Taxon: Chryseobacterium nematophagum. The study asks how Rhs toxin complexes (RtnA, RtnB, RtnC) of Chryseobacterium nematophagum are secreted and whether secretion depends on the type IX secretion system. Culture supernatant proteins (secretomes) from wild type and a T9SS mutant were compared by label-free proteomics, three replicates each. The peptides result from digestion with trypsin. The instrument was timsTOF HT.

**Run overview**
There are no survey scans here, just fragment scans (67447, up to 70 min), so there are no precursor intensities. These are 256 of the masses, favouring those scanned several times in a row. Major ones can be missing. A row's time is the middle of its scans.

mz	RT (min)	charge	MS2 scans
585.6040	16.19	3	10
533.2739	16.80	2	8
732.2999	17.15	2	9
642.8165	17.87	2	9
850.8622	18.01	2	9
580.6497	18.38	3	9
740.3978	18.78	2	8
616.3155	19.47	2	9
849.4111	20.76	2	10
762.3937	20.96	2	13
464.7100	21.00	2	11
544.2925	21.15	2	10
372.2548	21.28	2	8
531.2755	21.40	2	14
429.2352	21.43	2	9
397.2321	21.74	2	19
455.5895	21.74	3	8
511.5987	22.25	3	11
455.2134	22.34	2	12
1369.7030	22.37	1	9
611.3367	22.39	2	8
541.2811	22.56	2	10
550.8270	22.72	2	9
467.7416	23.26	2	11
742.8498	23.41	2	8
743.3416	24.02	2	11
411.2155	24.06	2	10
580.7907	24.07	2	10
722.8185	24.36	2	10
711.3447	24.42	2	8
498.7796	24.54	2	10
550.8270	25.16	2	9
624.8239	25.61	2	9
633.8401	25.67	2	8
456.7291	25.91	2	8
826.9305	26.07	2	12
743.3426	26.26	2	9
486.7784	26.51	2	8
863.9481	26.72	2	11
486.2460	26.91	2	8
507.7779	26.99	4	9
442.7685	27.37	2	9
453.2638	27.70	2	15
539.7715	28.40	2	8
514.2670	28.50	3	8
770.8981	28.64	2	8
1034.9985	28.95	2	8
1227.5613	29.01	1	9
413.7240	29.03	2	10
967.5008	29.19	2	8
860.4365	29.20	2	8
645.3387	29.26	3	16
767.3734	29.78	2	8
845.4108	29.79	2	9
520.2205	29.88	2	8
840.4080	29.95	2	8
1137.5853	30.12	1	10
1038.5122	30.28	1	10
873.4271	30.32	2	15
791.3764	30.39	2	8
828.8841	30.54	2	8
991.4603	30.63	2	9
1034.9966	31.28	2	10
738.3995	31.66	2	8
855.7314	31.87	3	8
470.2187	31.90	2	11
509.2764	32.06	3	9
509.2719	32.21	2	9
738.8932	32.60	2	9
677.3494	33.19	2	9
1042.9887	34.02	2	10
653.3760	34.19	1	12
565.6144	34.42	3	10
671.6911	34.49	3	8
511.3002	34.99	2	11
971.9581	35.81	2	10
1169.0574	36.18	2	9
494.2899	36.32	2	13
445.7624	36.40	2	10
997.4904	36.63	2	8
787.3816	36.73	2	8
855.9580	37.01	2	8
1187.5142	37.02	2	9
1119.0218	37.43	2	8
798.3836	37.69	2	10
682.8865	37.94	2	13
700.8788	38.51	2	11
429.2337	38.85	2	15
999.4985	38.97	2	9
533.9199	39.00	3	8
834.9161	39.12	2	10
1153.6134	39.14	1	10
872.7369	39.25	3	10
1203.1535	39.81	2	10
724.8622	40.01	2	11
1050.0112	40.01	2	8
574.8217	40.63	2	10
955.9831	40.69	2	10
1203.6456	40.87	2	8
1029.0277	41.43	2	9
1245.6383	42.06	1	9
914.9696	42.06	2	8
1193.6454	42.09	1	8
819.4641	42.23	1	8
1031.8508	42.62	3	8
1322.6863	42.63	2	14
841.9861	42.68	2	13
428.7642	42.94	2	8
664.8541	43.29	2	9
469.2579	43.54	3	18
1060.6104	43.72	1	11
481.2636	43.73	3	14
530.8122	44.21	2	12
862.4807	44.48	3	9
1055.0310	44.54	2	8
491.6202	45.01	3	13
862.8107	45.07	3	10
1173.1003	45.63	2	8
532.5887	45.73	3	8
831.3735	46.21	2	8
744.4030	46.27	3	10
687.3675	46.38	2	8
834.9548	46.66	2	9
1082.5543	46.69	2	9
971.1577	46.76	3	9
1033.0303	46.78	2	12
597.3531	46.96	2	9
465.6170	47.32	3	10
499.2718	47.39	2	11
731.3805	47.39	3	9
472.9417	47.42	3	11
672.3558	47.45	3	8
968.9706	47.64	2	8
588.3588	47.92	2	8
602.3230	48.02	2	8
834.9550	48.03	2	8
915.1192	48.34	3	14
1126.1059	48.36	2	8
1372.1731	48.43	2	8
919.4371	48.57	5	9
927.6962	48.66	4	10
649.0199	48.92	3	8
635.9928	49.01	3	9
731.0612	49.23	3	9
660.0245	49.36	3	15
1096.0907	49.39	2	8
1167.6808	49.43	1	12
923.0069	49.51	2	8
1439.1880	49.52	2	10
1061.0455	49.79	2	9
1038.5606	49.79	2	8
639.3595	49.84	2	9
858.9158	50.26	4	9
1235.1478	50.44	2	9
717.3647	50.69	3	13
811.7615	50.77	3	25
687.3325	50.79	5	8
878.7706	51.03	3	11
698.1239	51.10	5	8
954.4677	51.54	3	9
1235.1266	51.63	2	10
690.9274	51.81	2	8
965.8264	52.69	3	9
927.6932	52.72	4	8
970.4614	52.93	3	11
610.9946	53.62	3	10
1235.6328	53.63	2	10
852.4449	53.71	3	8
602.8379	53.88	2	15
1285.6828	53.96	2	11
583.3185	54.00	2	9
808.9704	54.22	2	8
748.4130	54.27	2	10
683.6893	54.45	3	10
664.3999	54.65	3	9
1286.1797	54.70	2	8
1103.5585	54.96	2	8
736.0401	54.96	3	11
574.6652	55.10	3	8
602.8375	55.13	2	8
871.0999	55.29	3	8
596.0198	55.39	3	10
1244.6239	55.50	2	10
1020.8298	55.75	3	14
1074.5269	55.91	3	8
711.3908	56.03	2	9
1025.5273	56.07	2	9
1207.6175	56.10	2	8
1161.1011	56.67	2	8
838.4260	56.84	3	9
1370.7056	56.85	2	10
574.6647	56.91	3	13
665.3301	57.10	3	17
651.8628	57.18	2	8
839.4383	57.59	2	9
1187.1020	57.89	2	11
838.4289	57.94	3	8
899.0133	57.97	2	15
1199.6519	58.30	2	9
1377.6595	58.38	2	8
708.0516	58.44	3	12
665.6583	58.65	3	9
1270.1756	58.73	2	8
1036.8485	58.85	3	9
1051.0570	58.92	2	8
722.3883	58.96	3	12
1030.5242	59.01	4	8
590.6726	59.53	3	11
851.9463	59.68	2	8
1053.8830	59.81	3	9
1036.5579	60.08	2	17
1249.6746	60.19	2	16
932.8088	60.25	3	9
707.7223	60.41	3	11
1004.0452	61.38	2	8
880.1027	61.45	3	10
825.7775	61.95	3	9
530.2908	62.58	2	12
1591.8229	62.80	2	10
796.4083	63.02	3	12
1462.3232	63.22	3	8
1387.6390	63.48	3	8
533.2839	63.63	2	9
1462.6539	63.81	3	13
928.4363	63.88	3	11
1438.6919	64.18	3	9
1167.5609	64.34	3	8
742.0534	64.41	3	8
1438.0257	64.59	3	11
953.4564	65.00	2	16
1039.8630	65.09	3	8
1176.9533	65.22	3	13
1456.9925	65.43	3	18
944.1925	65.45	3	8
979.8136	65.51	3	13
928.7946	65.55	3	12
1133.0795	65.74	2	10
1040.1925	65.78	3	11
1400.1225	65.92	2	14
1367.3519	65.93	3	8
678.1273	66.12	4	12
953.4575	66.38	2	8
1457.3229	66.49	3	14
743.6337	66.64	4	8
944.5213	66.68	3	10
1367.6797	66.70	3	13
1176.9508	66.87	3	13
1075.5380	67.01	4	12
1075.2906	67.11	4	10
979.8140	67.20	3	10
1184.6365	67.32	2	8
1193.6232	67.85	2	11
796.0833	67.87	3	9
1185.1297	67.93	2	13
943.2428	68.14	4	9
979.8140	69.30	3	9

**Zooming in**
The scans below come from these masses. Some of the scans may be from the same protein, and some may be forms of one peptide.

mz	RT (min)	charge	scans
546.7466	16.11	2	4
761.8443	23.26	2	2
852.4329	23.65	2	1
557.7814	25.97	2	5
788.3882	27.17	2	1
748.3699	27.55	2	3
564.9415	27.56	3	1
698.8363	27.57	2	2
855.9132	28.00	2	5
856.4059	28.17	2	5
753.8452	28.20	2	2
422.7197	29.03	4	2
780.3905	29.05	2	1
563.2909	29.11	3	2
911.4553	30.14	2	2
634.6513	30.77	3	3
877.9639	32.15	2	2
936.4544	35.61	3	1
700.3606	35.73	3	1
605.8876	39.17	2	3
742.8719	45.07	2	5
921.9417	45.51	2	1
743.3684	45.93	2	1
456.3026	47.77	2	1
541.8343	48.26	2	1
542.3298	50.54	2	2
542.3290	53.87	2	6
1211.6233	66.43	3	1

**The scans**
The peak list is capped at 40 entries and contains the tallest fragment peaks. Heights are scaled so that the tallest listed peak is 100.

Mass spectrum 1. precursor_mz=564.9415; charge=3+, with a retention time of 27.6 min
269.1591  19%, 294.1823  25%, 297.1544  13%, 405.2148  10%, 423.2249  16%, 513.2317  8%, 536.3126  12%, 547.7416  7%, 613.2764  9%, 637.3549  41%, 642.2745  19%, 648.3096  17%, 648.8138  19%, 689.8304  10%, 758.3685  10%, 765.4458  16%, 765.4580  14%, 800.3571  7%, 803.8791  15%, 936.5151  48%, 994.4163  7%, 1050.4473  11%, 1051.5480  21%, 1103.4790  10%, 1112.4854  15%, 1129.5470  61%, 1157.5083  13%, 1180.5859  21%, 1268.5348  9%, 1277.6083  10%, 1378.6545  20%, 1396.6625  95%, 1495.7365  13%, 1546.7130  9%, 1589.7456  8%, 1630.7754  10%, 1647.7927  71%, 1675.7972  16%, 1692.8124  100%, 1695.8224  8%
Fragment assignments:
m/z 294.18: y2
m/z 423.22: y3
m/z 536.31: y4
m/z 637.35: y5
m/z 765.45: y6
m/z 936.52: y8
m/z 1051.55: y9
m/z 1180.59: y10
m/z 648.31: y11(2+)
m/z 1378.65: y12
m/z 689.83: y12(2+)
m/z 513.23: b5
m/z 642.27: b6
m/z 1157.51: b11
m/z 1546.71: b14
m/z 405.21: y3-H2O
m/z 1277.61: y11-H2O
m/z 297.15: b3-H2O
m/z 1692.81: parent
m/z 648.81: y11(2+) iso1
Top candidate: NTVT(-h2o)DEDGNKTIEFK
P(correct): 80%
Alternative assignments: NTVTD(-h2o)EDGNKTIEFK, probability 5%
The site of the modification is ambiguous.
From: RHS repeat-associated core domain-containing protein (D1632_15395, A0A3M7L9P9)

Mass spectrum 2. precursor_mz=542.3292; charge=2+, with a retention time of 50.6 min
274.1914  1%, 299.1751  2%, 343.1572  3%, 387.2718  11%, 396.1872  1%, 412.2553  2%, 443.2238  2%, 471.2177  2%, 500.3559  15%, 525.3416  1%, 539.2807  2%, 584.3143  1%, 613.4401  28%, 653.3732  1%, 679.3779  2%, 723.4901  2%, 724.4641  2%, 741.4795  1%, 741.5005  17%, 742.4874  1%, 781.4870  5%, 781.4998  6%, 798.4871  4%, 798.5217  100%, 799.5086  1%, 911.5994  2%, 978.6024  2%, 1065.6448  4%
Fragment assignments:
m/z 274.19: y2
m/z 387.27: y3
m/z 500.36: y4
m/z 613.44: y5
m/z 741.50: y6
m/z 798.52: y7
m/z 911.60: y8
m/z 343.16: b4
m/z 471.22: b5
m/z 584.31: b6
m/z 724.46: y6-NH3
m/z 781.49: y7-NH3
m/z 679.38: b7-H2O
m/z 443.22: a5
m/z 412.26: internal IGQL
Top candidate: N(deam)GIGQLLLVR
P(correct): 98%
From: RHS repeat-associated core domain-containing protein (D1632_15395, A0A3M7L9P9)

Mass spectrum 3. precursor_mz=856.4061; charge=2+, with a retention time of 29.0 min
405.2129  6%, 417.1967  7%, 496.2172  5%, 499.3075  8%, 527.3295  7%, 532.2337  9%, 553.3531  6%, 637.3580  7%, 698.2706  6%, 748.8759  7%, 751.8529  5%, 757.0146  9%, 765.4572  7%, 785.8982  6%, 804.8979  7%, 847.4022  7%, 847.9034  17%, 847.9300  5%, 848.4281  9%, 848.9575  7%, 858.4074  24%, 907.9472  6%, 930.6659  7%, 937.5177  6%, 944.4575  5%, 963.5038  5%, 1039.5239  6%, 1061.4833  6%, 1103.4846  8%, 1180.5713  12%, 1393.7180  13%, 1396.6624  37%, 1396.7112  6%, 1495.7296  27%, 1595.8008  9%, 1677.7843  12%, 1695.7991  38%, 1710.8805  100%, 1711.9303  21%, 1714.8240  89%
Fragment assignments:
m/z 637.36: y5
m/z 765.46: y6
m/z 1180.57: y10
m/z 1396.66: y12
m/z 1495.73: y13
m/z 417.20: b4
m/z 532.23: b5
m/z 405.21: y3-H2O
m/z 847.40: parent-H2O(2+)
m/z 847.90: parent-NH3(2+)
Top candidate: N(deam)TVTDEDGNKTIEFK
P(correct): 75%
From: RHS repeat-associated core domain-containing protein (D1632_15395, A0A3M7L9P9), if the peptide is right

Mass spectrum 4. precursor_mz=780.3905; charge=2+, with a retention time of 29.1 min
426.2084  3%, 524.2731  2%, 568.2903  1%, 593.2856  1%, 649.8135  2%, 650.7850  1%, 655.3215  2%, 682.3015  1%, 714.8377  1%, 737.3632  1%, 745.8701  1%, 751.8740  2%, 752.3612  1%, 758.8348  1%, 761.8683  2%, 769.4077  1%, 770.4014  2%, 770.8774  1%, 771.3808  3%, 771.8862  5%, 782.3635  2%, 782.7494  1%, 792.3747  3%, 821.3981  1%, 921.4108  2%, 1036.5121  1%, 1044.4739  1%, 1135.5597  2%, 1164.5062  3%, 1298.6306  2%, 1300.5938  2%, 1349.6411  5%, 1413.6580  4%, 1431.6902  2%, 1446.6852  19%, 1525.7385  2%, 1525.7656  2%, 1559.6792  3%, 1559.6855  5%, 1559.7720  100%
Fragment assignments:
m/z 524.27: y4
m/z 655.32: y5
m/z 792.37: y6
m/z 921.41: y7
m/z 1164.51: y9
m/z 1349.64: y11
m/z 1446.69: y12
m/z 1036.51: b9
m/z 1135.56: b10
m/z 568.29: b10(2+)
m/z 1298.63: b11
m/z 649.81: b11(2+)
m/z 1413.66: b12
m/z 714.84: y12-H2O(2+)
m/z 771.38: parent-H2O(2+)
m/z 771.89: parent-NH3(2+)
m/z 1559.77: parent
Top candidate: LPGKGWEHMVYDK
P(correct): 99%
From: RHS repeat-associated core domain-containing protein (D1632_15395, A0A3M7L9P9)

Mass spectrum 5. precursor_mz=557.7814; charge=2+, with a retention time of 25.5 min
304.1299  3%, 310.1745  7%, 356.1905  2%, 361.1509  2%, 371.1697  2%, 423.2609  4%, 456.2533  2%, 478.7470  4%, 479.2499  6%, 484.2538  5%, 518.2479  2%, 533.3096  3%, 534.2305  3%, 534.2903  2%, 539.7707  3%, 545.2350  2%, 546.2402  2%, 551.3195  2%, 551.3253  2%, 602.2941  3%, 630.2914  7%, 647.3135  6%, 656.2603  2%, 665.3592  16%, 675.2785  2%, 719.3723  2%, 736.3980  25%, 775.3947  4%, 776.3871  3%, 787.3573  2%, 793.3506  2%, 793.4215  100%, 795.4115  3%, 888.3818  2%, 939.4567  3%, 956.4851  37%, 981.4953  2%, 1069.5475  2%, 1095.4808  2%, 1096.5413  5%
Fragment assignments:
m/z 310.17: y2
m/z 423.26: y3
m/z 551.32: y4
m/z 665.36: y5
m/z 736.40: y6
m/z 793.42: y7
m/z 956.49: y8
m/z 478.75: y8(2+)
m/z 533.31: y4-H2O
m/z 534.29: y4-NH3
m/z 719.37: y6-NH3
m/z 776.39: y7-NH3
m/z 939.46: y8-NH3
m/z 304.13: b3-H2O
m/z 361.15: b4-H2O
m/z 675.28: b7-NH3
m/z 356.19: internal NQL
m/z 371.17: internal GANQ
Top candidate: GTYGANQLYK
P(correct): 99%
From: RHS repeat-associated core domain-containing protein (D1632_15395, A0A3M7L9P9)

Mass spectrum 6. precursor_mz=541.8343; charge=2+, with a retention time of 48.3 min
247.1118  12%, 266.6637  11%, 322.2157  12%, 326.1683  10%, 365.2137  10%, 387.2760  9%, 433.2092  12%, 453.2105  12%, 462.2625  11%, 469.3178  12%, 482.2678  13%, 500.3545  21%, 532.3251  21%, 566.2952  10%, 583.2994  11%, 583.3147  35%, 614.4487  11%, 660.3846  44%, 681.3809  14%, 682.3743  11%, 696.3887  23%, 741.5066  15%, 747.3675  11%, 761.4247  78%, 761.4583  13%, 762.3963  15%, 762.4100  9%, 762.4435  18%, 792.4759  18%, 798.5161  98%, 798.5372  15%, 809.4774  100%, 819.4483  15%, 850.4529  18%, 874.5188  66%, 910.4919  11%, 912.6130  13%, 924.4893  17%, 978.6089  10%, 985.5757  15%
Compared with scan 2, the neutral mass is about 0.99 Da lighter. Shared peaks include scan 2's y3, y4, y6 and y7. Moved by the same mass: scan 2's b6 to 583.31.
Fragment assignments:
m/z 387.28: y3
m/z 500.35: y4
m/z 741.51: y6
m/z 798.52: y7
m/z 583.31: b6
m/z 809.48: b8
m/z 453.21: b5-NH3
m/z 566.30: b6-NH3
m/z 792.48: b8-NH3
Top candidate: NGIGQLLLVR
P(correct): 98%
From: RHS repeat-associated core domain-containing protein (D1632_15395, A0A3M7L9P9)

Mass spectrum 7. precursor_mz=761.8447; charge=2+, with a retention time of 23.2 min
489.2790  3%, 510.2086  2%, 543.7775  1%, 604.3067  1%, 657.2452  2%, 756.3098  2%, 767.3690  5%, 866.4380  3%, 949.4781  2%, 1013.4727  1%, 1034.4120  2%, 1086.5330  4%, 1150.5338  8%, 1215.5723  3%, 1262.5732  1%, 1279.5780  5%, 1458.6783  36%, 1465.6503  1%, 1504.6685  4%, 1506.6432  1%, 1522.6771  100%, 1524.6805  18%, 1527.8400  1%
Fragment assignments:
m/z 489.28: y4
m/z 604.31: y5
m/z 767.37: y6
m/z 866.44: y7
m/z 1013.47: y8
m/z 1150.53: y9
m/z 1279.58: y10
m/z 1465.65: y11
m/z 510.21: b4
m/z 657.25: b5
m/z 756.31: b6
m/z 1034.41: b8
m/z 949.48: y8-CH4SO
m/z 1086.53: y9-CH4SO
m/z 1215.57: y10-CH4SO
m/z 1522.68: parent
Top candidate: GWEHM(ox)VYDKADR
P(correct): 99%
From: RHS repeat-associated core domain-containing protein (D1632_15395, A0A3M7L9P9)

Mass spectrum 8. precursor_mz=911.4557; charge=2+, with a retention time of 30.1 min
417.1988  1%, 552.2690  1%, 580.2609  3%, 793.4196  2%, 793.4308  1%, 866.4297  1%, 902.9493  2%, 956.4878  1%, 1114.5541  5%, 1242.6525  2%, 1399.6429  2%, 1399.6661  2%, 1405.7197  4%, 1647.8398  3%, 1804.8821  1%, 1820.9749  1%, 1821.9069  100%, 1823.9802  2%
Fragment assignments:
m/z 793.42: y7
m/z 956.49: y8
m/z 1114.55: y10
m/z 1242.65: y11
m/z 1405.72: y12
m/z 1647.84: y14
m/z 417.20: b4
m/z 580.26: b5
m/z 866.43: b8
m/z 1399.64: b13
m/z 552.27: a5
m/z 902.95: parent-NH3(2+)
m/z 1821.91: parent
Top candidate: SSIEYKGTYGANQLYK
P(correct): 90%
From: RHS repeat-associated core domain-containing protein (D1632_15395, A0A3M7L9P9)

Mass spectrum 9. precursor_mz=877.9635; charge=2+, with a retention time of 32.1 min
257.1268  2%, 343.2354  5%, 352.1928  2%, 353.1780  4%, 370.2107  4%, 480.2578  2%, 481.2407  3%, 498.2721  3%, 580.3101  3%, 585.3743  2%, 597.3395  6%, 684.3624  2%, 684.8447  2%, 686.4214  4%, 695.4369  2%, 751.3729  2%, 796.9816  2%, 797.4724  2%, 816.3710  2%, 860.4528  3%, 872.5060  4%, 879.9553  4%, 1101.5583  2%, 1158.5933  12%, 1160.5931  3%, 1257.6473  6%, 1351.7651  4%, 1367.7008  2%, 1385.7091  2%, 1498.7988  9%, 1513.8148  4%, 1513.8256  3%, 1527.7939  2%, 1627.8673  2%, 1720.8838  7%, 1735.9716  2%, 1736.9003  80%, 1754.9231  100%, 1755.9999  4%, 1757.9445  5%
Fragment assignments:
m/z 343.24: y3
m/z 585.37: y5
m/z 686.42: y6
m/z 872.51: y7
m/z 1101.56: y9
m/z 1158.59: y10
m/z 1257.65: y11
m/z 1385.71: y12
m/z 1498.80: y13
m/z 257.13: b2
m/z 370.21: b3
m/z 498.27: b4
m/z 597.34: b5
m/z 1367.70: y12-H2O
m/z 684.36: y12-H2O(2+)
m/z 684.84: y12-NH3(2+)
m/z 352.19: b3-H2O
m/z 353.18: b3-NH3
m/z 480.26: b4-H2O
m/z 481.24: b4-NH3
m/z 580.31: b5-NH3
m/z 751.37: b7-NH3
m/z 1754.92: parent
Top candidate: QQIQVGNDWTNKPVK
P(correct): 99%
From: RHS repeat-associated core domain-containing protein (D1632_15395, A0A3M7L9P9)

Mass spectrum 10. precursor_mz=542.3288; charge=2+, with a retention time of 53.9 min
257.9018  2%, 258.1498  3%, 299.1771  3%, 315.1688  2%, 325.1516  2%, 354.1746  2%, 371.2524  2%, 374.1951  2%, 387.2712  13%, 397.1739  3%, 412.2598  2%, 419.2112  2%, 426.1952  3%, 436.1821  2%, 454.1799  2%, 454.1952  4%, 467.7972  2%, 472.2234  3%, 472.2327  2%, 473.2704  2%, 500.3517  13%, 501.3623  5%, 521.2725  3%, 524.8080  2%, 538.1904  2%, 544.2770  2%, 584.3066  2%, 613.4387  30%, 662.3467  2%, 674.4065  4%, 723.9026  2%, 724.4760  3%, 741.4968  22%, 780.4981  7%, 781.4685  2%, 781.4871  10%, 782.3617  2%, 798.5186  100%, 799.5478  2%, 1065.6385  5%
Same precursor as scan 2, but 3 min later. Recurring here: scan 2's b6, y3, y4, y5, y6 and y7.
Fragment assignments:
m/z 387.27: y3
m/z 500.35: y4
m/z 613.44: y5
m/z 741.50: y6
m/z 371.25: y6(2+)
m/z 798.52: y7
m/z 584.31: b6
m/z 724.48: y6-NH3
m/z 781.49: y7-NH3
m/z 325.15: b4-H2O
m/z 454.20: b5-NH3
Top candidate: N(deam)GIGQLLLVR
P(correct): 95%
From: RHS repeat-associated core domain-containing protein (D1632_15395, A0A3M7L9P9)

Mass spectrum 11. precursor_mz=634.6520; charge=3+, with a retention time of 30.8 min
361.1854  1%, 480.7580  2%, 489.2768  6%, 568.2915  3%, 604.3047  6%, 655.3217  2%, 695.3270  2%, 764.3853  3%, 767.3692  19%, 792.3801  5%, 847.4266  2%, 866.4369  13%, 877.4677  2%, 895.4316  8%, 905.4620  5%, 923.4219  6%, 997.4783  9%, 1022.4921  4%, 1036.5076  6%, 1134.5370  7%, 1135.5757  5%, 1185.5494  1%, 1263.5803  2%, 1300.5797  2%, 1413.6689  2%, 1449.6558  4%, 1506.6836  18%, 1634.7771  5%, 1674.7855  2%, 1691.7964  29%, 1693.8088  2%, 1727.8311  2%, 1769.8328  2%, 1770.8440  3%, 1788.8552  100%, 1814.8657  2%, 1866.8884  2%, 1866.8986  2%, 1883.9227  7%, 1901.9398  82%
Compared with scan 4, the neutral mass is about 342.17 Da heavier. The peaks in common include scan 4's b9, b10, b10(2+) and b12. Shifted by that mass: that scan's y4 to 866.44 (y7 here), y5 to 997.48 (y8 here), y6 to 1134.54 (y9 here), y7 to 1263.58 (y10 here), y9 to 1506.68 (y12 here).
Fragment assignments:
m/z 361.19: y3
m/z 489.28: y4
m/z 604.30: y5
m/z 767.37: y6
m/z 866.44: y7
m/z 997.48: y8
m/z 1134.54: y9
m/z 1263.58: y10
m/z 1449.66: y11
m/z 1506.68: y12
m/z 1634.78: y13
m/z 1691.80: y14
m/z 1788.86: y15
m/z 905.46: b8
m/z 1036.51: b9
m/z 1135.58: b10
m/z 568.29: b10(2+)
m/z 1413.67: b12
m/z 1727.83: b15
m/z 1674.79: y14-NH3
m/z 1770.84: y15-H2O
m/z 877.47: a8
m/z 1901.94: parent
m/z 655.32: internal PGKGWE
Top candidate: LPGKGWEHMVYDKADR
P(correct): 99%
From: RHS repeat-associated core domain-containing protein (D1632_15395, A0A3M7L9P9)

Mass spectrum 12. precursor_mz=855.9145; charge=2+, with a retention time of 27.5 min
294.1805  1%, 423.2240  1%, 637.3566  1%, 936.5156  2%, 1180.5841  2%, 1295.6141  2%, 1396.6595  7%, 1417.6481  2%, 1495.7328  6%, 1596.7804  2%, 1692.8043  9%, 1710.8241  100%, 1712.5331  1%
Fragment assignments:
m/z 294.18: y2
m/z 423.22: y3
m/z 637.36: y5
m/z 936.52: y8
m/z 1180.58: y10
m/z 1295.61: y11
m/z 1396.66: y12
m/z 1495.73: y13
m/z 1596.78: y14
m/z 1417.65: b13
m/z 1710.82: parent
Top candidate: NTVTDEDGNKTIEFK
P(correct): 99%
From: RHS repeat-associated core domain-containing protein (D1632_15395, A0A3M7L9P9)

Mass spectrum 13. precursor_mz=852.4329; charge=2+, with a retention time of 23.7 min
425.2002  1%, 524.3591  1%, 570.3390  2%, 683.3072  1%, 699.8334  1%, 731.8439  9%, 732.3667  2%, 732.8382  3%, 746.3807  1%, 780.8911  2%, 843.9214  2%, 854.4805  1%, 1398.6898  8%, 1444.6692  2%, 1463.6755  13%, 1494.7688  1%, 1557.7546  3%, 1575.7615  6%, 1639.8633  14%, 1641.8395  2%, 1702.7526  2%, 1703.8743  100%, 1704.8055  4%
Fragment assignments:
m/z 425.20: y3
m/z 683.31: y11(2+)
m/z 731.84: y12(2+)
m/z 1575.76: y13
m/z 524.36: b5
m/z 1557.75: b13
m/z 1398.69: y12-CH4SO
m/z 1444.67: y12-H2O
m/z 843.92: parent-NH3(2+)
Top candidate: KLPGKGWEHM(ox)VYDK
P(correct): 90%
From: RHS repeat-associated core domain-containing protein (D1632_15395, A0A3M7L9P9)

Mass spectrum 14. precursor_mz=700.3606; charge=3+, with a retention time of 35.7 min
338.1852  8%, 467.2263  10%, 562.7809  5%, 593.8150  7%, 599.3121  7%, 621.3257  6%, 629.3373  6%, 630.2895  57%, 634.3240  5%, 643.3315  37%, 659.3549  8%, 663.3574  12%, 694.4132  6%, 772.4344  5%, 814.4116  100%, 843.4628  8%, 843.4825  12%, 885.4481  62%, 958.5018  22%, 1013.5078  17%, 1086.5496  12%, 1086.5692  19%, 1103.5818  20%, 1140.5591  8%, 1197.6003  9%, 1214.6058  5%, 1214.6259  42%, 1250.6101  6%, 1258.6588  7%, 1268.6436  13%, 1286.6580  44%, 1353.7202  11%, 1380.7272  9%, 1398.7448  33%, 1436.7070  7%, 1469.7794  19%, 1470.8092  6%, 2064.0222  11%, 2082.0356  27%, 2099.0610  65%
Fragment assignments:
m/z 338.19: y2
m/z 467.23: y3
m/z 630.29: y4
m/z 814.41: y6
m/z 885.45: y7
m/z 1013.51: y8
m/z 659.35: b5
m/z 772.43: b6
m/z 958.50: b8
m/z 1214.63: b10
m/z 643.33: b11(2+)
m/z 1398.74: b12
m/z 1469.78: b13
m/z 1197.60: b10-NH3
m/z 634.32: b11-H2O(2+)
m/z 1380.73: b12-H2O
m/z 2099.06: parent
Top candidate: KKTWDLADQQALAYEYR
P(correct): 99%
From: RHS repeat-associated core domain-containing protein (D1632_15395, A0A3M7L9P9)

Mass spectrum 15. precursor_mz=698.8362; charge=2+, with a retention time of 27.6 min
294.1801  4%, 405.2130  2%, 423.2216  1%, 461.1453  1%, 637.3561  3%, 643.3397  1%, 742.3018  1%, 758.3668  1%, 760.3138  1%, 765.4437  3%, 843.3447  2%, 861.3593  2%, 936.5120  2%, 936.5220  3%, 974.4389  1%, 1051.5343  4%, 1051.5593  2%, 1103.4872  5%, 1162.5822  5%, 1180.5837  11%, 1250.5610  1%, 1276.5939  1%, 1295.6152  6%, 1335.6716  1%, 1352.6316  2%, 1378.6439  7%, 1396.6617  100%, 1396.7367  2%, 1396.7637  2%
Relative to scan 12, the neutral mass is about 314.16 Da lighter. Shared peaks include scan 12's y2, y3, y5, y8, y10 and y11. Shifted by that mass: scan 12's b13 to 1103.49 (b10 here).
Fragment assignments:
m/z 294.18: y2
m/z 423.22: y3
m/z 637.36: y5
m/z 765.44: y6
m/z 936.51: y8
m/z 1051.53: y9
m/z 1180.58: y10
m/z 1295.62: y11
m/z 461.15: b4
m/z 760.31: b7
m/z 861.36: b8
m/z 974.44: b9
m/z 1103.49: b10
m/z 1250.56: b11
m/z 405.21: y3-H2O
m/z 1162.58: y10-H2O
m/z 742.30: b7-H2O
m/z 843.34: b8-H2O
m/z 1396.66: parent
Top candidate: TDEDGNKTIEFK
P(correct): 99%
From: RHS repeat-associated core domain-containing protein (D1632_15395, A0A3M7L9P9)

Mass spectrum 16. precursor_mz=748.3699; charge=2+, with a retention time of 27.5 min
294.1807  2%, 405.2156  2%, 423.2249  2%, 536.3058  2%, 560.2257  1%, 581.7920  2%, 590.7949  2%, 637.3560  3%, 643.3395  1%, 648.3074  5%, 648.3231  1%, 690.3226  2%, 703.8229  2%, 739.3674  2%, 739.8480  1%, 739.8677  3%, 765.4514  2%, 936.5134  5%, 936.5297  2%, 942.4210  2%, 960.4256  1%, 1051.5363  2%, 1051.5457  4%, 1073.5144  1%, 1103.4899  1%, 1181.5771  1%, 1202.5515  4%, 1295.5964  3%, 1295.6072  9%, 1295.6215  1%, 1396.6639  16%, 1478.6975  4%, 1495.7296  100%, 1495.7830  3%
Compared with scan 15, this peptide measures about 99.07 Da heavier. Recurring here: that scan's y2, y3, y5, y6, y8, y9 and y11. Moved by the same mass: that scan's b4 to 560.23 (b5 here), b8 to 960.43 (b9 here), b9 to 1073.51 (b10 here), b10 to 1202.55 (b11 here).
Fragment assignments:
m/z 294.18: y2
m/z 423.22: y3
m/z 536.31: y4
m/z 637.36: y5
m/z 765.45: y6
m/z 936.51: y8
m/z 1051.55: y9
m/z 590.79: y10(2+)
m/z 1295.61: y11
m/z 648.31: y11(2+)
m/z 1396.66: y12
m/z 560.23: b5
m/z 960.43: b9
m/z 1073.51: b10
m/z 1202.55: b11
m/z 405.22: y3-H2O
m/z 581.79: y10-H2O(2+)
m/z 690.32: y12-NH3(2+)
m/z 942.42: b9-H2O
m/z 739.37: parent-H2O(2+)
m/z 739.85: parent-NH3(2+)
m/z 1495.73: parent
m/z 739.87: parent-H2O(2+) iso1
Top candidate: VTDEDGNKTIEFK
P(correct): 99%
From: RHS repeat-associated core domain-containing protein (D1632_15395, A0A3M7L9P9)

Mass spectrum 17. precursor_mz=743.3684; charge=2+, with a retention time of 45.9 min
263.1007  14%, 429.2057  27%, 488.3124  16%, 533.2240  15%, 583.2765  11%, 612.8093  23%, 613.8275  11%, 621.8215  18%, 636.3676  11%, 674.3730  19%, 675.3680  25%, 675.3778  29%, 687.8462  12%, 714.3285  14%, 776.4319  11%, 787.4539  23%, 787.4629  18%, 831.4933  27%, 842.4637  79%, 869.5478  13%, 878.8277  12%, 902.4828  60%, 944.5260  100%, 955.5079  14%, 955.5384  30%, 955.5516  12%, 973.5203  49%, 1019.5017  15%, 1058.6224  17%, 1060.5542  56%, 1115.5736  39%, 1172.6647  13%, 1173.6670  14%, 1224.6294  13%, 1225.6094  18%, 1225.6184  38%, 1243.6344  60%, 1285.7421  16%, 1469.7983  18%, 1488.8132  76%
Fragment assignments:
m/z 488.31: y4
m/z 674.37: y6
m/z 787.45: y7
m/z 902.48: y8
m/z 973.52: y9
m/z 1060.55: y10
m/z 263.10: b2
m/z 955.51: y9-H2O
Top candidate: FDYSAN(deam)IADEVIK
P(correct): 99%
From: RHS repeat-associated core domain-containing protein (D1632_15395, A0A3M7L9P9)

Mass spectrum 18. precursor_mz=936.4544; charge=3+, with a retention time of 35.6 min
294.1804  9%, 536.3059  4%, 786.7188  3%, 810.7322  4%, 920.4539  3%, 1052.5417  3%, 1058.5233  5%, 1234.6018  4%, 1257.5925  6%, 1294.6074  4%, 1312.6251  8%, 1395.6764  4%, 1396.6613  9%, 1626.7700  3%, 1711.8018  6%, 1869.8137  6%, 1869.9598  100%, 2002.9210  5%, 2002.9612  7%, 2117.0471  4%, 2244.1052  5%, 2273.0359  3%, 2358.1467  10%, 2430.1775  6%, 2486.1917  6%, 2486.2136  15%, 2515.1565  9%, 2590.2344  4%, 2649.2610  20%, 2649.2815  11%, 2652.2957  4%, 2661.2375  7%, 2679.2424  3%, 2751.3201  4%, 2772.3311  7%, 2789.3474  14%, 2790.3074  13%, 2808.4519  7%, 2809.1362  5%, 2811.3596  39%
Compared with scan 16, the neutral mass is about 1311.62 Da heavier. The peaks in common include that scan's y2, y4 and y12.
Fragment assignments:
m/z 294.18: y2
m/z 536.31: y4
m/z 1396.66: y12
m/z 1711.80: y15
m/z 920.45: y16(2+)
m/z 2002.96: y17
m/z 1058.52: y18(2+)
m/z 2244.11: y19
m/z 2358.15: y20
m/z 2486.21: y22
m/z 2649.26: y23
m/z 1312.63: b12
m/z 1257.59: b23(2+)
m/z 2661.24: b24
m/z 1234.60: y22-H2O(2+)
m/z 1294.61: b12-H2O
Top candidate: GTYGANQLYKN(deam)TVTDEDGNKTIEFK
P(correct): 90%
From: RHS repeat-associated core domain-containing protein (D1632_15395, A0A3M7L9P9)

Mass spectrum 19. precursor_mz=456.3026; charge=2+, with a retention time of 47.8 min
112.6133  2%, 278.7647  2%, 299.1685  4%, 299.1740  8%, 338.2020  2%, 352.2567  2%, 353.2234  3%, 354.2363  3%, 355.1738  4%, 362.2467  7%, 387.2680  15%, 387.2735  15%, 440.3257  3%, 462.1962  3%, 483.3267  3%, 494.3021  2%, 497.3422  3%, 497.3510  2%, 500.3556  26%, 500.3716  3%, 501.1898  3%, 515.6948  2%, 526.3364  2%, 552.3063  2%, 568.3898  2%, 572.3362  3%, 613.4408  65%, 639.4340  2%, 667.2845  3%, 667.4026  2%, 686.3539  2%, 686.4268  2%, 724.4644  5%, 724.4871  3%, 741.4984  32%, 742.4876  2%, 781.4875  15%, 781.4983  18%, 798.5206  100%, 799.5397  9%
Against scan 6, the neutral mass is about 171.06 Da lighter. Shared peaks include that scan's y3, y4, y6 and y7.
Fragment assignments:
m/z 387.27: y3
m/z 500.36: y4
m/z 613.44: y5
m/z 741.50: y6
m/z 798.52: y7
m/z 299.17: b3
m/z 483.33: y4-NH3
m/z 781.50: y7-NH3
Top candidate: IGQLLLVR
P(correct): 99%
From: RHS repeat-associated core domain-containing protein (D1632_15395, A0A3M7L9P9)

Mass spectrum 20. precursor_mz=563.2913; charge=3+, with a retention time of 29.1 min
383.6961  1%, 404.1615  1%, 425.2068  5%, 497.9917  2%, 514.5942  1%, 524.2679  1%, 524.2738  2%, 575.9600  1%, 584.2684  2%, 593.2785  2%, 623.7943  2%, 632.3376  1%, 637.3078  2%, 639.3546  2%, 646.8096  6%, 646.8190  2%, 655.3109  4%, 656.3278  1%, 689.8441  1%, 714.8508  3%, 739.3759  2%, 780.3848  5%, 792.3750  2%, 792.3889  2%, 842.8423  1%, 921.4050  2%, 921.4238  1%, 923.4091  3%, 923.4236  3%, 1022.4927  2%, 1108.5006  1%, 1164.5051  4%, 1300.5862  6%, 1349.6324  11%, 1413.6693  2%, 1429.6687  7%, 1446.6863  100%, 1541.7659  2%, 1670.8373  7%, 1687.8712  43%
Compared with scan 4, the neutral mass is about 128.09 Da heavier. Recurring here: scan 4's y4, y5, y6, y7, y9, y11 and y12. Shifted by that mass, divided by the ion's charge: scan 4's b10(2+) to 632.34 (b11(2+) here), b12 to 1541.77 (b13 here).
Fragment assignments:
m/z 425.21: y3
m/z 524.27: y4
m/z 655.31: y5
m/z 792.38: y6
m/z 921.41: y7
m/z 1164.51: y9
m/z 646.81: y10(2+)
m/z 1349.63: y11
m/z 1446.69: y12
m/z 780.38: y13(2+)
m/z 632.34: b11(2+)
m/z 1541.77: b13
m/z 637.31: y5-H2O
m/z 1429.67: y12-NH3
m/z 714.85: y12-H2O(2+)
m/z 1687.87: parent
Top candidate: KLPGKGWEHMVYDK
P(correct): 99%
From: RHS repeat-associated core domain-containing protein (D1632_15395, A0A3M7L9P9)

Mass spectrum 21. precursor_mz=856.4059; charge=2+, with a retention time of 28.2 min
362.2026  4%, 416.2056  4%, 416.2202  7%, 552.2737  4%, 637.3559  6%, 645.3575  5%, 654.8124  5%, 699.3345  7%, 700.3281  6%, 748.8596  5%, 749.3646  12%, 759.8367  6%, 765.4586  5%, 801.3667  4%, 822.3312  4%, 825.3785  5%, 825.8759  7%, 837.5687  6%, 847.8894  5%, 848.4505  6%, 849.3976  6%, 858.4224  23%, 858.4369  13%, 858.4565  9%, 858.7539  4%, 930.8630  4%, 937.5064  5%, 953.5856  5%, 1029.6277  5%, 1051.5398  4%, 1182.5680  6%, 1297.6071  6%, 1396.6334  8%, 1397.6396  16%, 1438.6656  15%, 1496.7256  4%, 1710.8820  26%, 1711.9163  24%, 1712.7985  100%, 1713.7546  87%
Relative to scan 12, this peptide measures about 0.98 Da heavier. Shared peaks include that scan's y5. Shifted by that mass: that scan's y8 to 937.51, y12 to 1397.64, y13 to 1496.73.
Fragment assignments:
m/z 637.36: y5
m/z 765.46: y6
m/z 937.51: y8
m/z 1397.64: y12
m/z 699.33: y12(2+)
m/z 1496.73: y13
m/z 748.86: y13(2+)
m/z 416.22: b4
m/z 847.89: parent-NH3(2+)
Top candidate: NTVTDEDGN(deam)KTIEFK
P(correct): 85%
From: RHS repeat-associated core domain-containing protein (D1632_15395, A0A3M7L9P9)

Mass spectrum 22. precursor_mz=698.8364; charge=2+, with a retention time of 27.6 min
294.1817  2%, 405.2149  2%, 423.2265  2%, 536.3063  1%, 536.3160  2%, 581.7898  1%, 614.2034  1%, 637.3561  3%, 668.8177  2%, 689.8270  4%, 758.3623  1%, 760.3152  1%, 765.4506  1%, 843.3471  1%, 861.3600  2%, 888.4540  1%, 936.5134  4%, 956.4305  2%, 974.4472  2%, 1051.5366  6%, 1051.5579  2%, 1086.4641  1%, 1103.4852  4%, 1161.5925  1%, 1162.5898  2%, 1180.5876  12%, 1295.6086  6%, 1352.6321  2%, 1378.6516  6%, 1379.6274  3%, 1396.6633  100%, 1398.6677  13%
Same precursor as scan 15 and at about the same time. The peaks in common include scan 15's y2, y3, y5, y6, y8, y9, y10 and y11.
Fragment assignments:
m/z 294.18: y2
m/z 423.23: y3
m/z 536.31: y4
m/z 637.36: y5
m/z 765.45: y6
m/z 936.51: y8
m/z 1051.54: y9
m/z 1180.59: y10
m/z 1295.61: y11
m/z 760.32: b7
m/z 861.36: b8
m/z 974.45: b9
m/z 1103.49: b10
m/z 405.21: y3-H2O
m/z 1162.59: y10-H2O
m/z 581.79: y10-H2O(2+)
m/z 614.20: b6-H2O
m/z 843.35: b8-H2O
m/z 956.43: b9-H2O
m/z 1086.46: b10-NH3
m/z 689.83: parent-H2O(2+)
m/z 1396.66: parent
Top candidate: TDEDGNKTIEFK
P(correct): 99%
From: RHS repeat-associated core domain-containing protein (D1632_15395, A0A3M7L9P9)

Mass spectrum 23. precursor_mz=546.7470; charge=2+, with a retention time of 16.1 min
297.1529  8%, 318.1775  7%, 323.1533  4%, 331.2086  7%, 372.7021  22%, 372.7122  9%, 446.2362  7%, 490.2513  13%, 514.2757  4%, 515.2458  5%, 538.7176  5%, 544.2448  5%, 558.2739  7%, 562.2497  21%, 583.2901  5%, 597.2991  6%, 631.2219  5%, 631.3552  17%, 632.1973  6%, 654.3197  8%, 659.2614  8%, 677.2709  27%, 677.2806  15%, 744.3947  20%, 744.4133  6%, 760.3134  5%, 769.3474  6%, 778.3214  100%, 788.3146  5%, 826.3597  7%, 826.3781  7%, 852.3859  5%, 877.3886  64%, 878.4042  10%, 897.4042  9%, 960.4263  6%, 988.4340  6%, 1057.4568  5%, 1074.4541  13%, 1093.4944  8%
Compared with scan 12, the neutral mass is about 618.34 Da lighter. Shifted by that mass: scan 12's y8 to 318.18 (y3 here), y10 to 562.25 (y5 here), y11 to 677.27 (y6 here), y12 to 778.32 (y7 here), y13 to 877.39 (y8 here).
Fragment assignments:
m/z 318.18: y3
m/z 562.25: y5
m/z 677.27: y6
m/z 778.32: y7
m/z 877.39: y8
m/z 659.26: y6-H2O
m/z 760.31: y7-H2O
m/z 960.43: y9-H2O
m/z 297.15: b3-H2O
Top candidate: NTVTDEDGNK
P(correct): 99%
From: RHS repeat-associated core domain-containing protein (D1632_15395, A0A3M7L9P9)

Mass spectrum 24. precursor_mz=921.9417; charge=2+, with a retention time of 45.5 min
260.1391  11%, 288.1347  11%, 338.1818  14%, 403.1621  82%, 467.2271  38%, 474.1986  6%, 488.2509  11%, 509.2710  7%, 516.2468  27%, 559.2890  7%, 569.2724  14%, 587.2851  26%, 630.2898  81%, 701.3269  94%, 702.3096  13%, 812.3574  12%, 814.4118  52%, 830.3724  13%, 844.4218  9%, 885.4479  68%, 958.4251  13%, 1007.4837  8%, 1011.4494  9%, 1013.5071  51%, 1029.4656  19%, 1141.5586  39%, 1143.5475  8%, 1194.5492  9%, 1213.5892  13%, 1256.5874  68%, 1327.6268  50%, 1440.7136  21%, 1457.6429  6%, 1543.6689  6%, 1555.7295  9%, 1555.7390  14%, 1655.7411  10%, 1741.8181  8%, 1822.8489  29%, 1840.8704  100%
Against scan 14, the neutral mass is about 256.19 Da lighter. Recurring here: scan 14's y2, y3, y4, y6, y7 and y8. Shifted by that mass: that scan's b5 to 403.16 (b3 here), b6 to 516.25 (b4 here), b8 to 702.31 (b6 here), b10 to 958.43 (b8 here), b13 to 1213.59 (b11 here).
Fragment assignments:
m/z 338.18: y2
m/z 467.23: y3
m/z 630.29: y4
m/z 701.33: y5
m/z 814.41: y6
m/z 885.45: y7
m/z 1013.51: y8
m/z 1141.56: y9
m/z 1256.59: y10
m/z 1327.63: y11
m/z 1440.71: y12
m/z 1555.74: y13
m/z 1741.82: y14
m/z 288.13: b2
m/z 403.16: b3
m/z 516.25: b4
m/z 587.29: b5
m/z 702.31: b6
m/z 830.37: b7
m/z 958.43: b8
m/z 1029.47: b9
m/z 1213.59: b11
m/z 569.27: b5-H2O
m/z 812.36: b7-H2O
m/z 1011.45: b9-H2O
m/z 260.14: a2
m/z 488.25: a4
m/z 559.29: a5
Top candidate: TWDLADQQALAYEYR
P(correct): 99%
From: RHS repeat-associated core domain-containing protein (D1632_15395, A0A3M7L9P9)

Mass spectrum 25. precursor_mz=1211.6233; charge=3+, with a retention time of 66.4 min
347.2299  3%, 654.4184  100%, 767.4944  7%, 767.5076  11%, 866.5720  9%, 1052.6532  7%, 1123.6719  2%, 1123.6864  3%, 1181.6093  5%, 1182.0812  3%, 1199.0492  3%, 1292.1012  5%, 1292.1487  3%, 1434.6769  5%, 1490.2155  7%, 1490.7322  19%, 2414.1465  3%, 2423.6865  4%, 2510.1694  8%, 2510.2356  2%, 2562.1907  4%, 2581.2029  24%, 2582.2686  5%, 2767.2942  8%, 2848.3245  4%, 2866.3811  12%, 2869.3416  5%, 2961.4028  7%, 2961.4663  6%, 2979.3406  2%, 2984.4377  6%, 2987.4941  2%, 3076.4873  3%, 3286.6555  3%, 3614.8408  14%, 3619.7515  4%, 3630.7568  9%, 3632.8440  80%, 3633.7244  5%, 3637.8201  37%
Fragment assignments:
m/z 347.23: y3
m/z 654.42: y6
m/z 767.51: y7
m/z 866.57: y8
m/z 1052.65: y9
m/z 1123.69: y10
m/z 1199.05: b20(2+)
m/z 2510.17: b21
m/z 2581.20: b22
m/z 2767.29: b23
m/z 2866.38: b24
m/z 1490.22: b25(2+)
m/z 3076.49: b26
m/z 3286.66: b28
m/z 2848.32: b24-H2O
m/z 2961.40: b25-H2O
m/z 3632.84: parent
Top candidate: KVLSTTENADTYYVYNEYNQLAWVIPPLLSK
P(correct): 90%
From: RHS repeat-associated core domain-containing protein (D1632_15395, A0A3M7L9P9)

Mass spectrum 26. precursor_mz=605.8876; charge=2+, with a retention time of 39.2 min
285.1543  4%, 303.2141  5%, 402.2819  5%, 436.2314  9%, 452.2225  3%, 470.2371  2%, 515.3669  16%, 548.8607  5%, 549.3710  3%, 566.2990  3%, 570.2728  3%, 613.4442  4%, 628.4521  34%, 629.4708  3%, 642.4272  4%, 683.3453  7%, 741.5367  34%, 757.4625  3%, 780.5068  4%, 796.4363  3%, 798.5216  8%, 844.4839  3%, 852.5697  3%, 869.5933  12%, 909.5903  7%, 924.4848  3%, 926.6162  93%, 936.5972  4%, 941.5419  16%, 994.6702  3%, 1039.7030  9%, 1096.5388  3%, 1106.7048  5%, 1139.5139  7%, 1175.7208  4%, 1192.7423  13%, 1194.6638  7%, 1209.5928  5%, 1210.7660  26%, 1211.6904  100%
Compared with scan 6, this peptide measures about 128.11 Da heavier. Moved by the same mass: that scan's y4 to 628.45 (y5 here), y6 to 869.59 (y7 here), y7 to 926.62 (y8 here).
Fragment assignments:
m/z 303.21: y2
m/z 402.28: y3
m/z 515.37: y4
m/z 628.45: y5
m/z 741.54: y6
m/z 869.59: y7
m/z 926.62: y8
m/z 1039.70: y9
m/z 548.86: y10(2+)
m/z 285.15: b3
m/z 470.24: b5
m/z 852.57: y7-NH3
m/z 909.59: y8-NH3
m/z 452.22: b5-H2O
m/z 566.30: b6-NH3
m/z 1210.77: parent
Top candidate: NGIGQLLLVRK
P(correct): 99%
From: RHS repeat-associated core domain-containing protein (D1632_15395, A0A3M7L9P9)

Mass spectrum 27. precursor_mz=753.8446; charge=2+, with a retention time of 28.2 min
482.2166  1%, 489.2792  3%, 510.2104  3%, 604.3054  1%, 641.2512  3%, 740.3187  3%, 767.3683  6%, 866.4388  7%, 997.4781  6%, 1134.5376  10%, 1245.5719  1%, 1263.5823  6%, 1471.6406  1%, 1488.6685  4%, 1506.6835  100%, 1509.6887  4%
Against scan 7, this peptide measures about 16.00 Da lighter. Recurring here: that scan's b4, y4, y5, y6 and y7. Moved by the same mass: scan 7's b5 to 641.25, b6 to 740.32, y8 to 997.48, y9 to 1134.54, y10 to 1263.58.
Fragment assignments:
m/z 489.28: y4
m/z 604.31: y5
m/z 767.37: y6
m/z 866.44: y7
m/z 997.48: y8
m/z 1134.54: y9
m/z 1263.58: y10
m/z 510.21: b4
m/z 641.25: b5
m/z 740.32: b6
m/z 1245.57: y10-H2O
m/z 482.22: a4
m/z 1506.68: parent
Top candidate: GWEHMVYDKADR
P(correct): 99%
From: RHS repeat-associated core domain-containing protein (D1632_15395, A0A3M7L9P9)

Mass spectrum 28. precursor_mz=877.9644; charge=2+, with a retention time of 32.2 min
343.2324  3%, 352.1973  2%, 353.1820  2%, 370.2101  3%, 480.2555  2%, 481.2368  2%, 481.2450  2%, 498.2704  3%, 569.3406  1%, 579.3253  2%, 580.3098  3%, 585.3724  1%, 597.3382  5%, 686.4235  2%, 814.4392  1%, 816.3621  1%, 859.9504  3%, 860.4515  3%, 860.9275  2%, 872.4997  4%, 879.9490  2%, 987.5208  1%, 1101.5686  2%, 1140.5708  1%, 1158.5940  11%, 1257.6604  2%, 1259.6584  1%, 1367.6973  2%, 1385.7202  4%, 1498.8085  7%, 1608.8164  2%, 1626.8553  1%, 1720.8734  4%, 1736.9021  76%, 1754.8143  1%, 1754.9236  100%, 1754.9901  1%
Same precursor as scan 9 and at about the same time. Shared peaks include scan 9's y5, y6, y7, y9, y10, y11, y12 and y13.
Fragment assignments:
m/z 343.23: y3
m/z 585.37: y5
m/z 686.42: y6
m/z 872.50: y7
m/z 987.52: y8
m/z 1101.57: y9
m/z 1158.59: y10
m/z 1257.66: y11
m/z 1385.72: y12
m/z 1498.81: y13
m/z 1626.86: y14
m/z 370.21: b3
m/z 498.27: b4
m/z 597.34: b5
m/z 1608.82: b14
m/z 1140.57: y10-H2O
m/z 1367.70: y12-H2O
m/z 352.20: b3-H2O
m/z 353.18: b3-NH3
m/z 480.26: b4-H2O
m/z 481.24: b4-NH3
m/z 579.33: b5-H2O
m/z 580.31: b5-NH3
m/z 569.34: a5
m/z 1754.92: parent
Top candidate: QQIQVGNDWTNKPVK
P(correct): 99%
From: RHS repeat-associated core domain-containing protein (D1632_15395, A0A3M7L9P9)

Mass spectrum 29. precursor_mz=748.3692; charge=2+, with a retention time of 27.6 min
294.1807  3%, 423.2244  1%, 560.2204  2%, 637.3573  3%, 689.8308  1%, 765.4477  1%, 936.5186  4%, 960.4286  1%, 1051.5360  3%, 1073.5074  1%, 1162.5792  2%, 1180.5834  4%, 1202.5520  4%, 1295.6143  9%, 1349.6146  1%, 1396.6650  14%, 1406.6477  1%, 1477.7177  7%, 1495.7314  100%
Same precursor as scan 16 and at about the same time. The peaks in common include scan 16's y2, y3, y5, y6, y8, y9, y11 and y12.
Fragment assignments:
m/z 294.18: y2
m/z 423.22: y3
m/z 637.36: y5
m/z 765.45: y6
m/z 936.52: y8
m/z 1051.54: y9
m/z 1180.58: y10
m/z 1295.61: y11
m/z 1396.67: y12
m/z 560.22: b5
m/z 960.43: b9
m/z 1073.51: b10
m/z 1202.55: b11
m/z 1349.61: b12
m/z 1162.58: y10-H2O
m/z 689.83: y12-H2O(2+)
m/z 1495.73: parent
Top candidate: VTDEDGNKTIEFK
P(correct): 99%
From: RHS repeat-associated core domain-containing protein (D1632_15395, A0A3M7L9P9)

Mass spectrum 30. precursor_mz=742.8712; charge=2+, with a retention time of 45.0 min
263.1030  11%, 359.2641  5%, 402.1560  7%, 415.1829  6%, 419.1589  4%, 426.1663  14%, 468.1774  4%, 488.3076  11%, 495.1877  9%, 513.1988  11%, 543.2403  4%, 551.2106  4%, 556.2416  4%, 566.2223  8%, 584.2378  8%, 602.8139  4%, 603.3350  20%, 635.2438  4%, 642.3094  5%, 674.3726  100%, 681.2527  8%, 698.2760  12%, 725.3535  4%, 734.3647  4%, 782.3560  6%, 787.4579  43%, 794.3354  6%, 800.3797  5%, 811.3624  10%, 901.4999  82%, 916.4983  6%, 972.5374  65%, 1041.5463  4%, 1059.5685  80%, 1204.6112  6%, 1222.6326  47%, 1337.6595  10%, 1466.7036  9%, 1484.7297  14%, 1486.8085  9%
Against scan 17, this peptide measures about 0.99 Da lighter. Shared peaks include scan 17's b2, y4, y6 and y7. Shifted by that mass: that scan's y8 to 901.50, y9 to 972.54, y10 to 1059.57.
Fragment assignments:
m/z 359.26: y3
m/z 488.31: y4
m/z 603.34: y5
m/z 674.37: y6
m/z 787.46: y7
m/z 901.50: y8
m/z 972.54: y9
m/z 1059.57: y10
m/z 1222.63: y11
m/z 1337.66: y12
m/z 263.10: b2
m/z 426.17: b3
m/z 513.20: b4
m/z 584.24: b5
m/z 698.28: b6
m/z 811.36: b7
m/z 1204.61: y11-H2O
m/z 602.81: y11-H2O(2+)
m/z 495.19: b4-H2O
m/z 566.22: b5-H2O
m/z 681.25: b6-NH3
m/z 794.34: b7-NH3
m/z 556.24: a5
m/z 1484.73: parent
m/z 415.18: internal ADEV
Top candidate: FDYSANIADEVIK
P(correct): 99%
From: RHS repeat-associated core domain-containing protein (D1632_15395, A0A3M7L9P9)

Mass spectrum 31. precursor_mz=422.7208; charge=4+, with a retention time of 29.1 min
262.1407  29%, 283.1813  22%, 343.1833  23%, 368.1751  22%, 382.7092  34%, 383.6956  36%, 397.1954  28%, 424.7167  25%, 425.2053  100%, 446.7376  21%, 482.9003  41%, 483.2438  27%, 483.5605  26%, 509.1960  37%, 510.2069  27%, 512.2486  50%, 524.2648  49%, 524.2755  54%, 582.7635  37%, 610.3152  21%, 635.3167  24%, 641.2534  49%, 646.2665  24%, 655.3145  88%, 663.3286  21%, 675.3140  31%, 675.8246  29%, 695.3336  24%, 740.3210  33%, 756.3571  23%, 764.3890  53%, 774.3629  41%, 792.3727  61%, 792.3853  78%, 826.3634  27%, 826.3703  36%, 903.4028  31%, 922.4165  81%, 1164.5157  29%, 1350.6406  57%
The same neutral mass as scan 20, in a different charge state and at about the same time. Recurring here: that scan's y3, y4, y5, y6 and y9.
Fragment assignments:
m/z 262.14: y2
m/z 425.21: y3
m/z 524.28: y4
m/z 655.31: y5
m/z 792.37: y6
m/z 1164.52: y9
m/z 582.76: y9(2+)
m/z 675.31: y11(2+)
m/z 482.90: y12(3+)
m/z 774.36: y6-H2O
m/z 903.40: y7-H2O
m/z 368.18: internal HMV
Top candidate: KLPGKGWEHMVYDK
P(correct): 99%
From: RHS repeat-associated core domain-containing protein (D1632_15395, A0A3M7L9P9)

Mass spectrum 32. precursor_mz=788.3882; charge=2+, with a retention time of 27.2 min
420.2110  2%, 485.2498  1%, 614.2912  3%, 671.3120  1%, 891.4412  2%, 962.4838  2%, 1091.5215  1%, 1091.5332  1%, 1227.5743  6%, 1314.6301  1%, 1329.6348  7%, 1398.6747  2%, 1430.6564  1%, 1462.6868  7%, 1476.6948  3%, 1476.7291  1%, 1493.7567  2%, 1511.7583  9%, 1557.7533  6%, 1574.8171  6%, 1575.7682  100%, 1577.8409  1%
Compared with scan 4, the neutral mass is about 16.00 Da heavier. Shifted by that mass: scan 4's b11 to 1314.63, y5 to 671.31, y12 to 1462.69.
Fragment assignments:
m/z 671.31: y5
m/z 1462.69: y12
m/z 1314.63: b11
m/z 1398.67: y12-CH4SO
m/z 1575.77: parent
Top candidate: LPGKGWEHM(ox)VYDK
P(correct): 90%
From: RHS repeat-associated core domain-containing protein (D1632_15395, A0A3M7L9P9)

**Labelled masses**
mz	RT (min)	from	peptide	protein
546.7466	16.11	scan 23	NTVTDEDGNK	RHS repeat-associated core domain-containing protein (A0A3M7L9P9)
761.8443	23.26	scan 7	GWEHM(ox)VYDKADR	RHS repeat-associated core domain-containing protein (A0A3M7L9P9)
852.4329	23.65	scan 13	KLPGKGWEHM(ox)VYDK	RHS repeat-associated core domain-containing protein (A0A3M7L9P9)
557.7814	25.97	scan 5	GTYGANQLYK	RHS repeat-associated core domain-containing protein (A0A3M7L9P9)
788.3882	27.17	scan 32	LPGKGWEHM(ox)VYDK	RHS repeat-associated core domain-containing protein (A0A3M7L9P9)
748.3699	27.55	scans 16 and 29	VTDEDGNKTIEFK	RHS repeat-associated core domain-containing protein (A0A3M7L9P9)
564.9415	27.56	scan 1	NTVT(-h2o)DEDGNKTIEFK (site uncertain)	RHS repeat-associated core domain-containing protein (A0A3M7L9P9)
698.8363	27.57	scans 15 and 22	TDEDGNKTIEFK	RHS repeat-associated core domain-containing protein (A0A3M7L9P9)
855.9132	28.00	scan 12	NTVTDEDGNKTIEFK	RHS repeat-associated core domain-containing protein (A0A3M7L9P9)
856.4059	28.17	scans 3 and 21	NTVTDEDGN(deam)KTIEFK	RHS repeat-associated core domain-containing protein (A0A3M7L9P9)
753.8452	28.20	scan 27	GWEHMVYDKADR	RHS repeat-associated core domain-containing protein (A0A3M7L9P9)
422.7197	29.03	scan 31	KLPGKGWEHMVYDK	RHS repeat-associated core domain-containing protein (A0A3M7L9P9)
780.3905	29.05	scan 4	LPGKGWEHMVYDK	RHS repeat-associated core domain-containing protein (A0A3M7L9P9)
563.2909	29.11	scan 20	KLPGKGWEHMVYDK	RHS repeat-associated core domain-containing protein (A0A3M7L9P9)
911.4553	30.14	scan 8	SSIEYKGTYGANQLYK	RHS repeat-associated core domain-containing protein (A0A3M7L9P9)
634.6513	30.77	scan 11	LPGKGWEHMVYDKADR	RHS repeat-associated core domain-containing protein (A0A3M7L9P9)
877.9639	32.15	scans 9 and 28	QQIQVGNDWTNKPVK	RHS repeat-associated core domain-containing protein (A0A3M7L9P9)
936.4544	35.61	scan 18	GTYGANQLYKN(deam)TVTDEDGNKTIEFK	RHS repeat-associated core domain-containing protein (A0A3M7L9P9)
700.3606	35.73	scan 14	KKTWDLADQQALAYEYR	RHS repeat-associated core domain-containing protein (A0A3M7L9P9)
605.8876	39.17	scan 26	NGIGQLLLVRK	RHS repeat-associated core domain-containing protein (A0A3M7L9P9)
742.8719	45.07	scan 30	FDYSANIADEVIK	RHS repeat-associated core domain-containing protein (A0A3M7L9P9)
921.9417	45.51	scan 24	TWDLADQQALAYEYR	RHS repeat-associated core domain-containing protein (A0A3M7L9P9)
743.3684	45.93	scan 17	FDYSAN(deam)IADEVIK	RHS repeat-associated core domain-containing protein (A0A3M7L9P9)
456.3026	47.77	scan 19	IGQLLLVR	RHS repeat-associated core domain-containing protein (A0A3M7L9P9)
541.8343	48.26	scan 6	NGIGQLLLVR	RHS repeat-associated core domain-containing protein (A0A3M7L9P9)
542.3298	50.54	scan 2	N(deam)GIGQLLLVR	RHS repeat-associated core domain-containing protein (A0A3M7L9P9)
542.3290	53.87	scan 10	N(deam)GIGQLLLVR	RHS repeat-associated core domain-containing protein (A0A3M7L9P9)
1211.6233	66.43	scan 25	KVLSTTENADTYYVYNEYNQLAWVIPPLLSK	RHS repeat-associated core domain-containing protein (A0A3M7L9P9)

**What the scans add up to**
- Scans 1, 2, 4, 5, 6, 7, 8, 9, 10, 11, 12, 13, 14, 15, 16, 17, 18, 19, 20, 21, 22, 23, 24, 25, 26, 27, 28, 29, 30, 31 and 32: 19 peptides of RHS repeat-associated core domain-containing protein (D1632_15395, A0A3M7L9P9). These scans cover residues 137-164, 178-266 and 277-293 of its 1097 residues. Scan 3 may belong here too.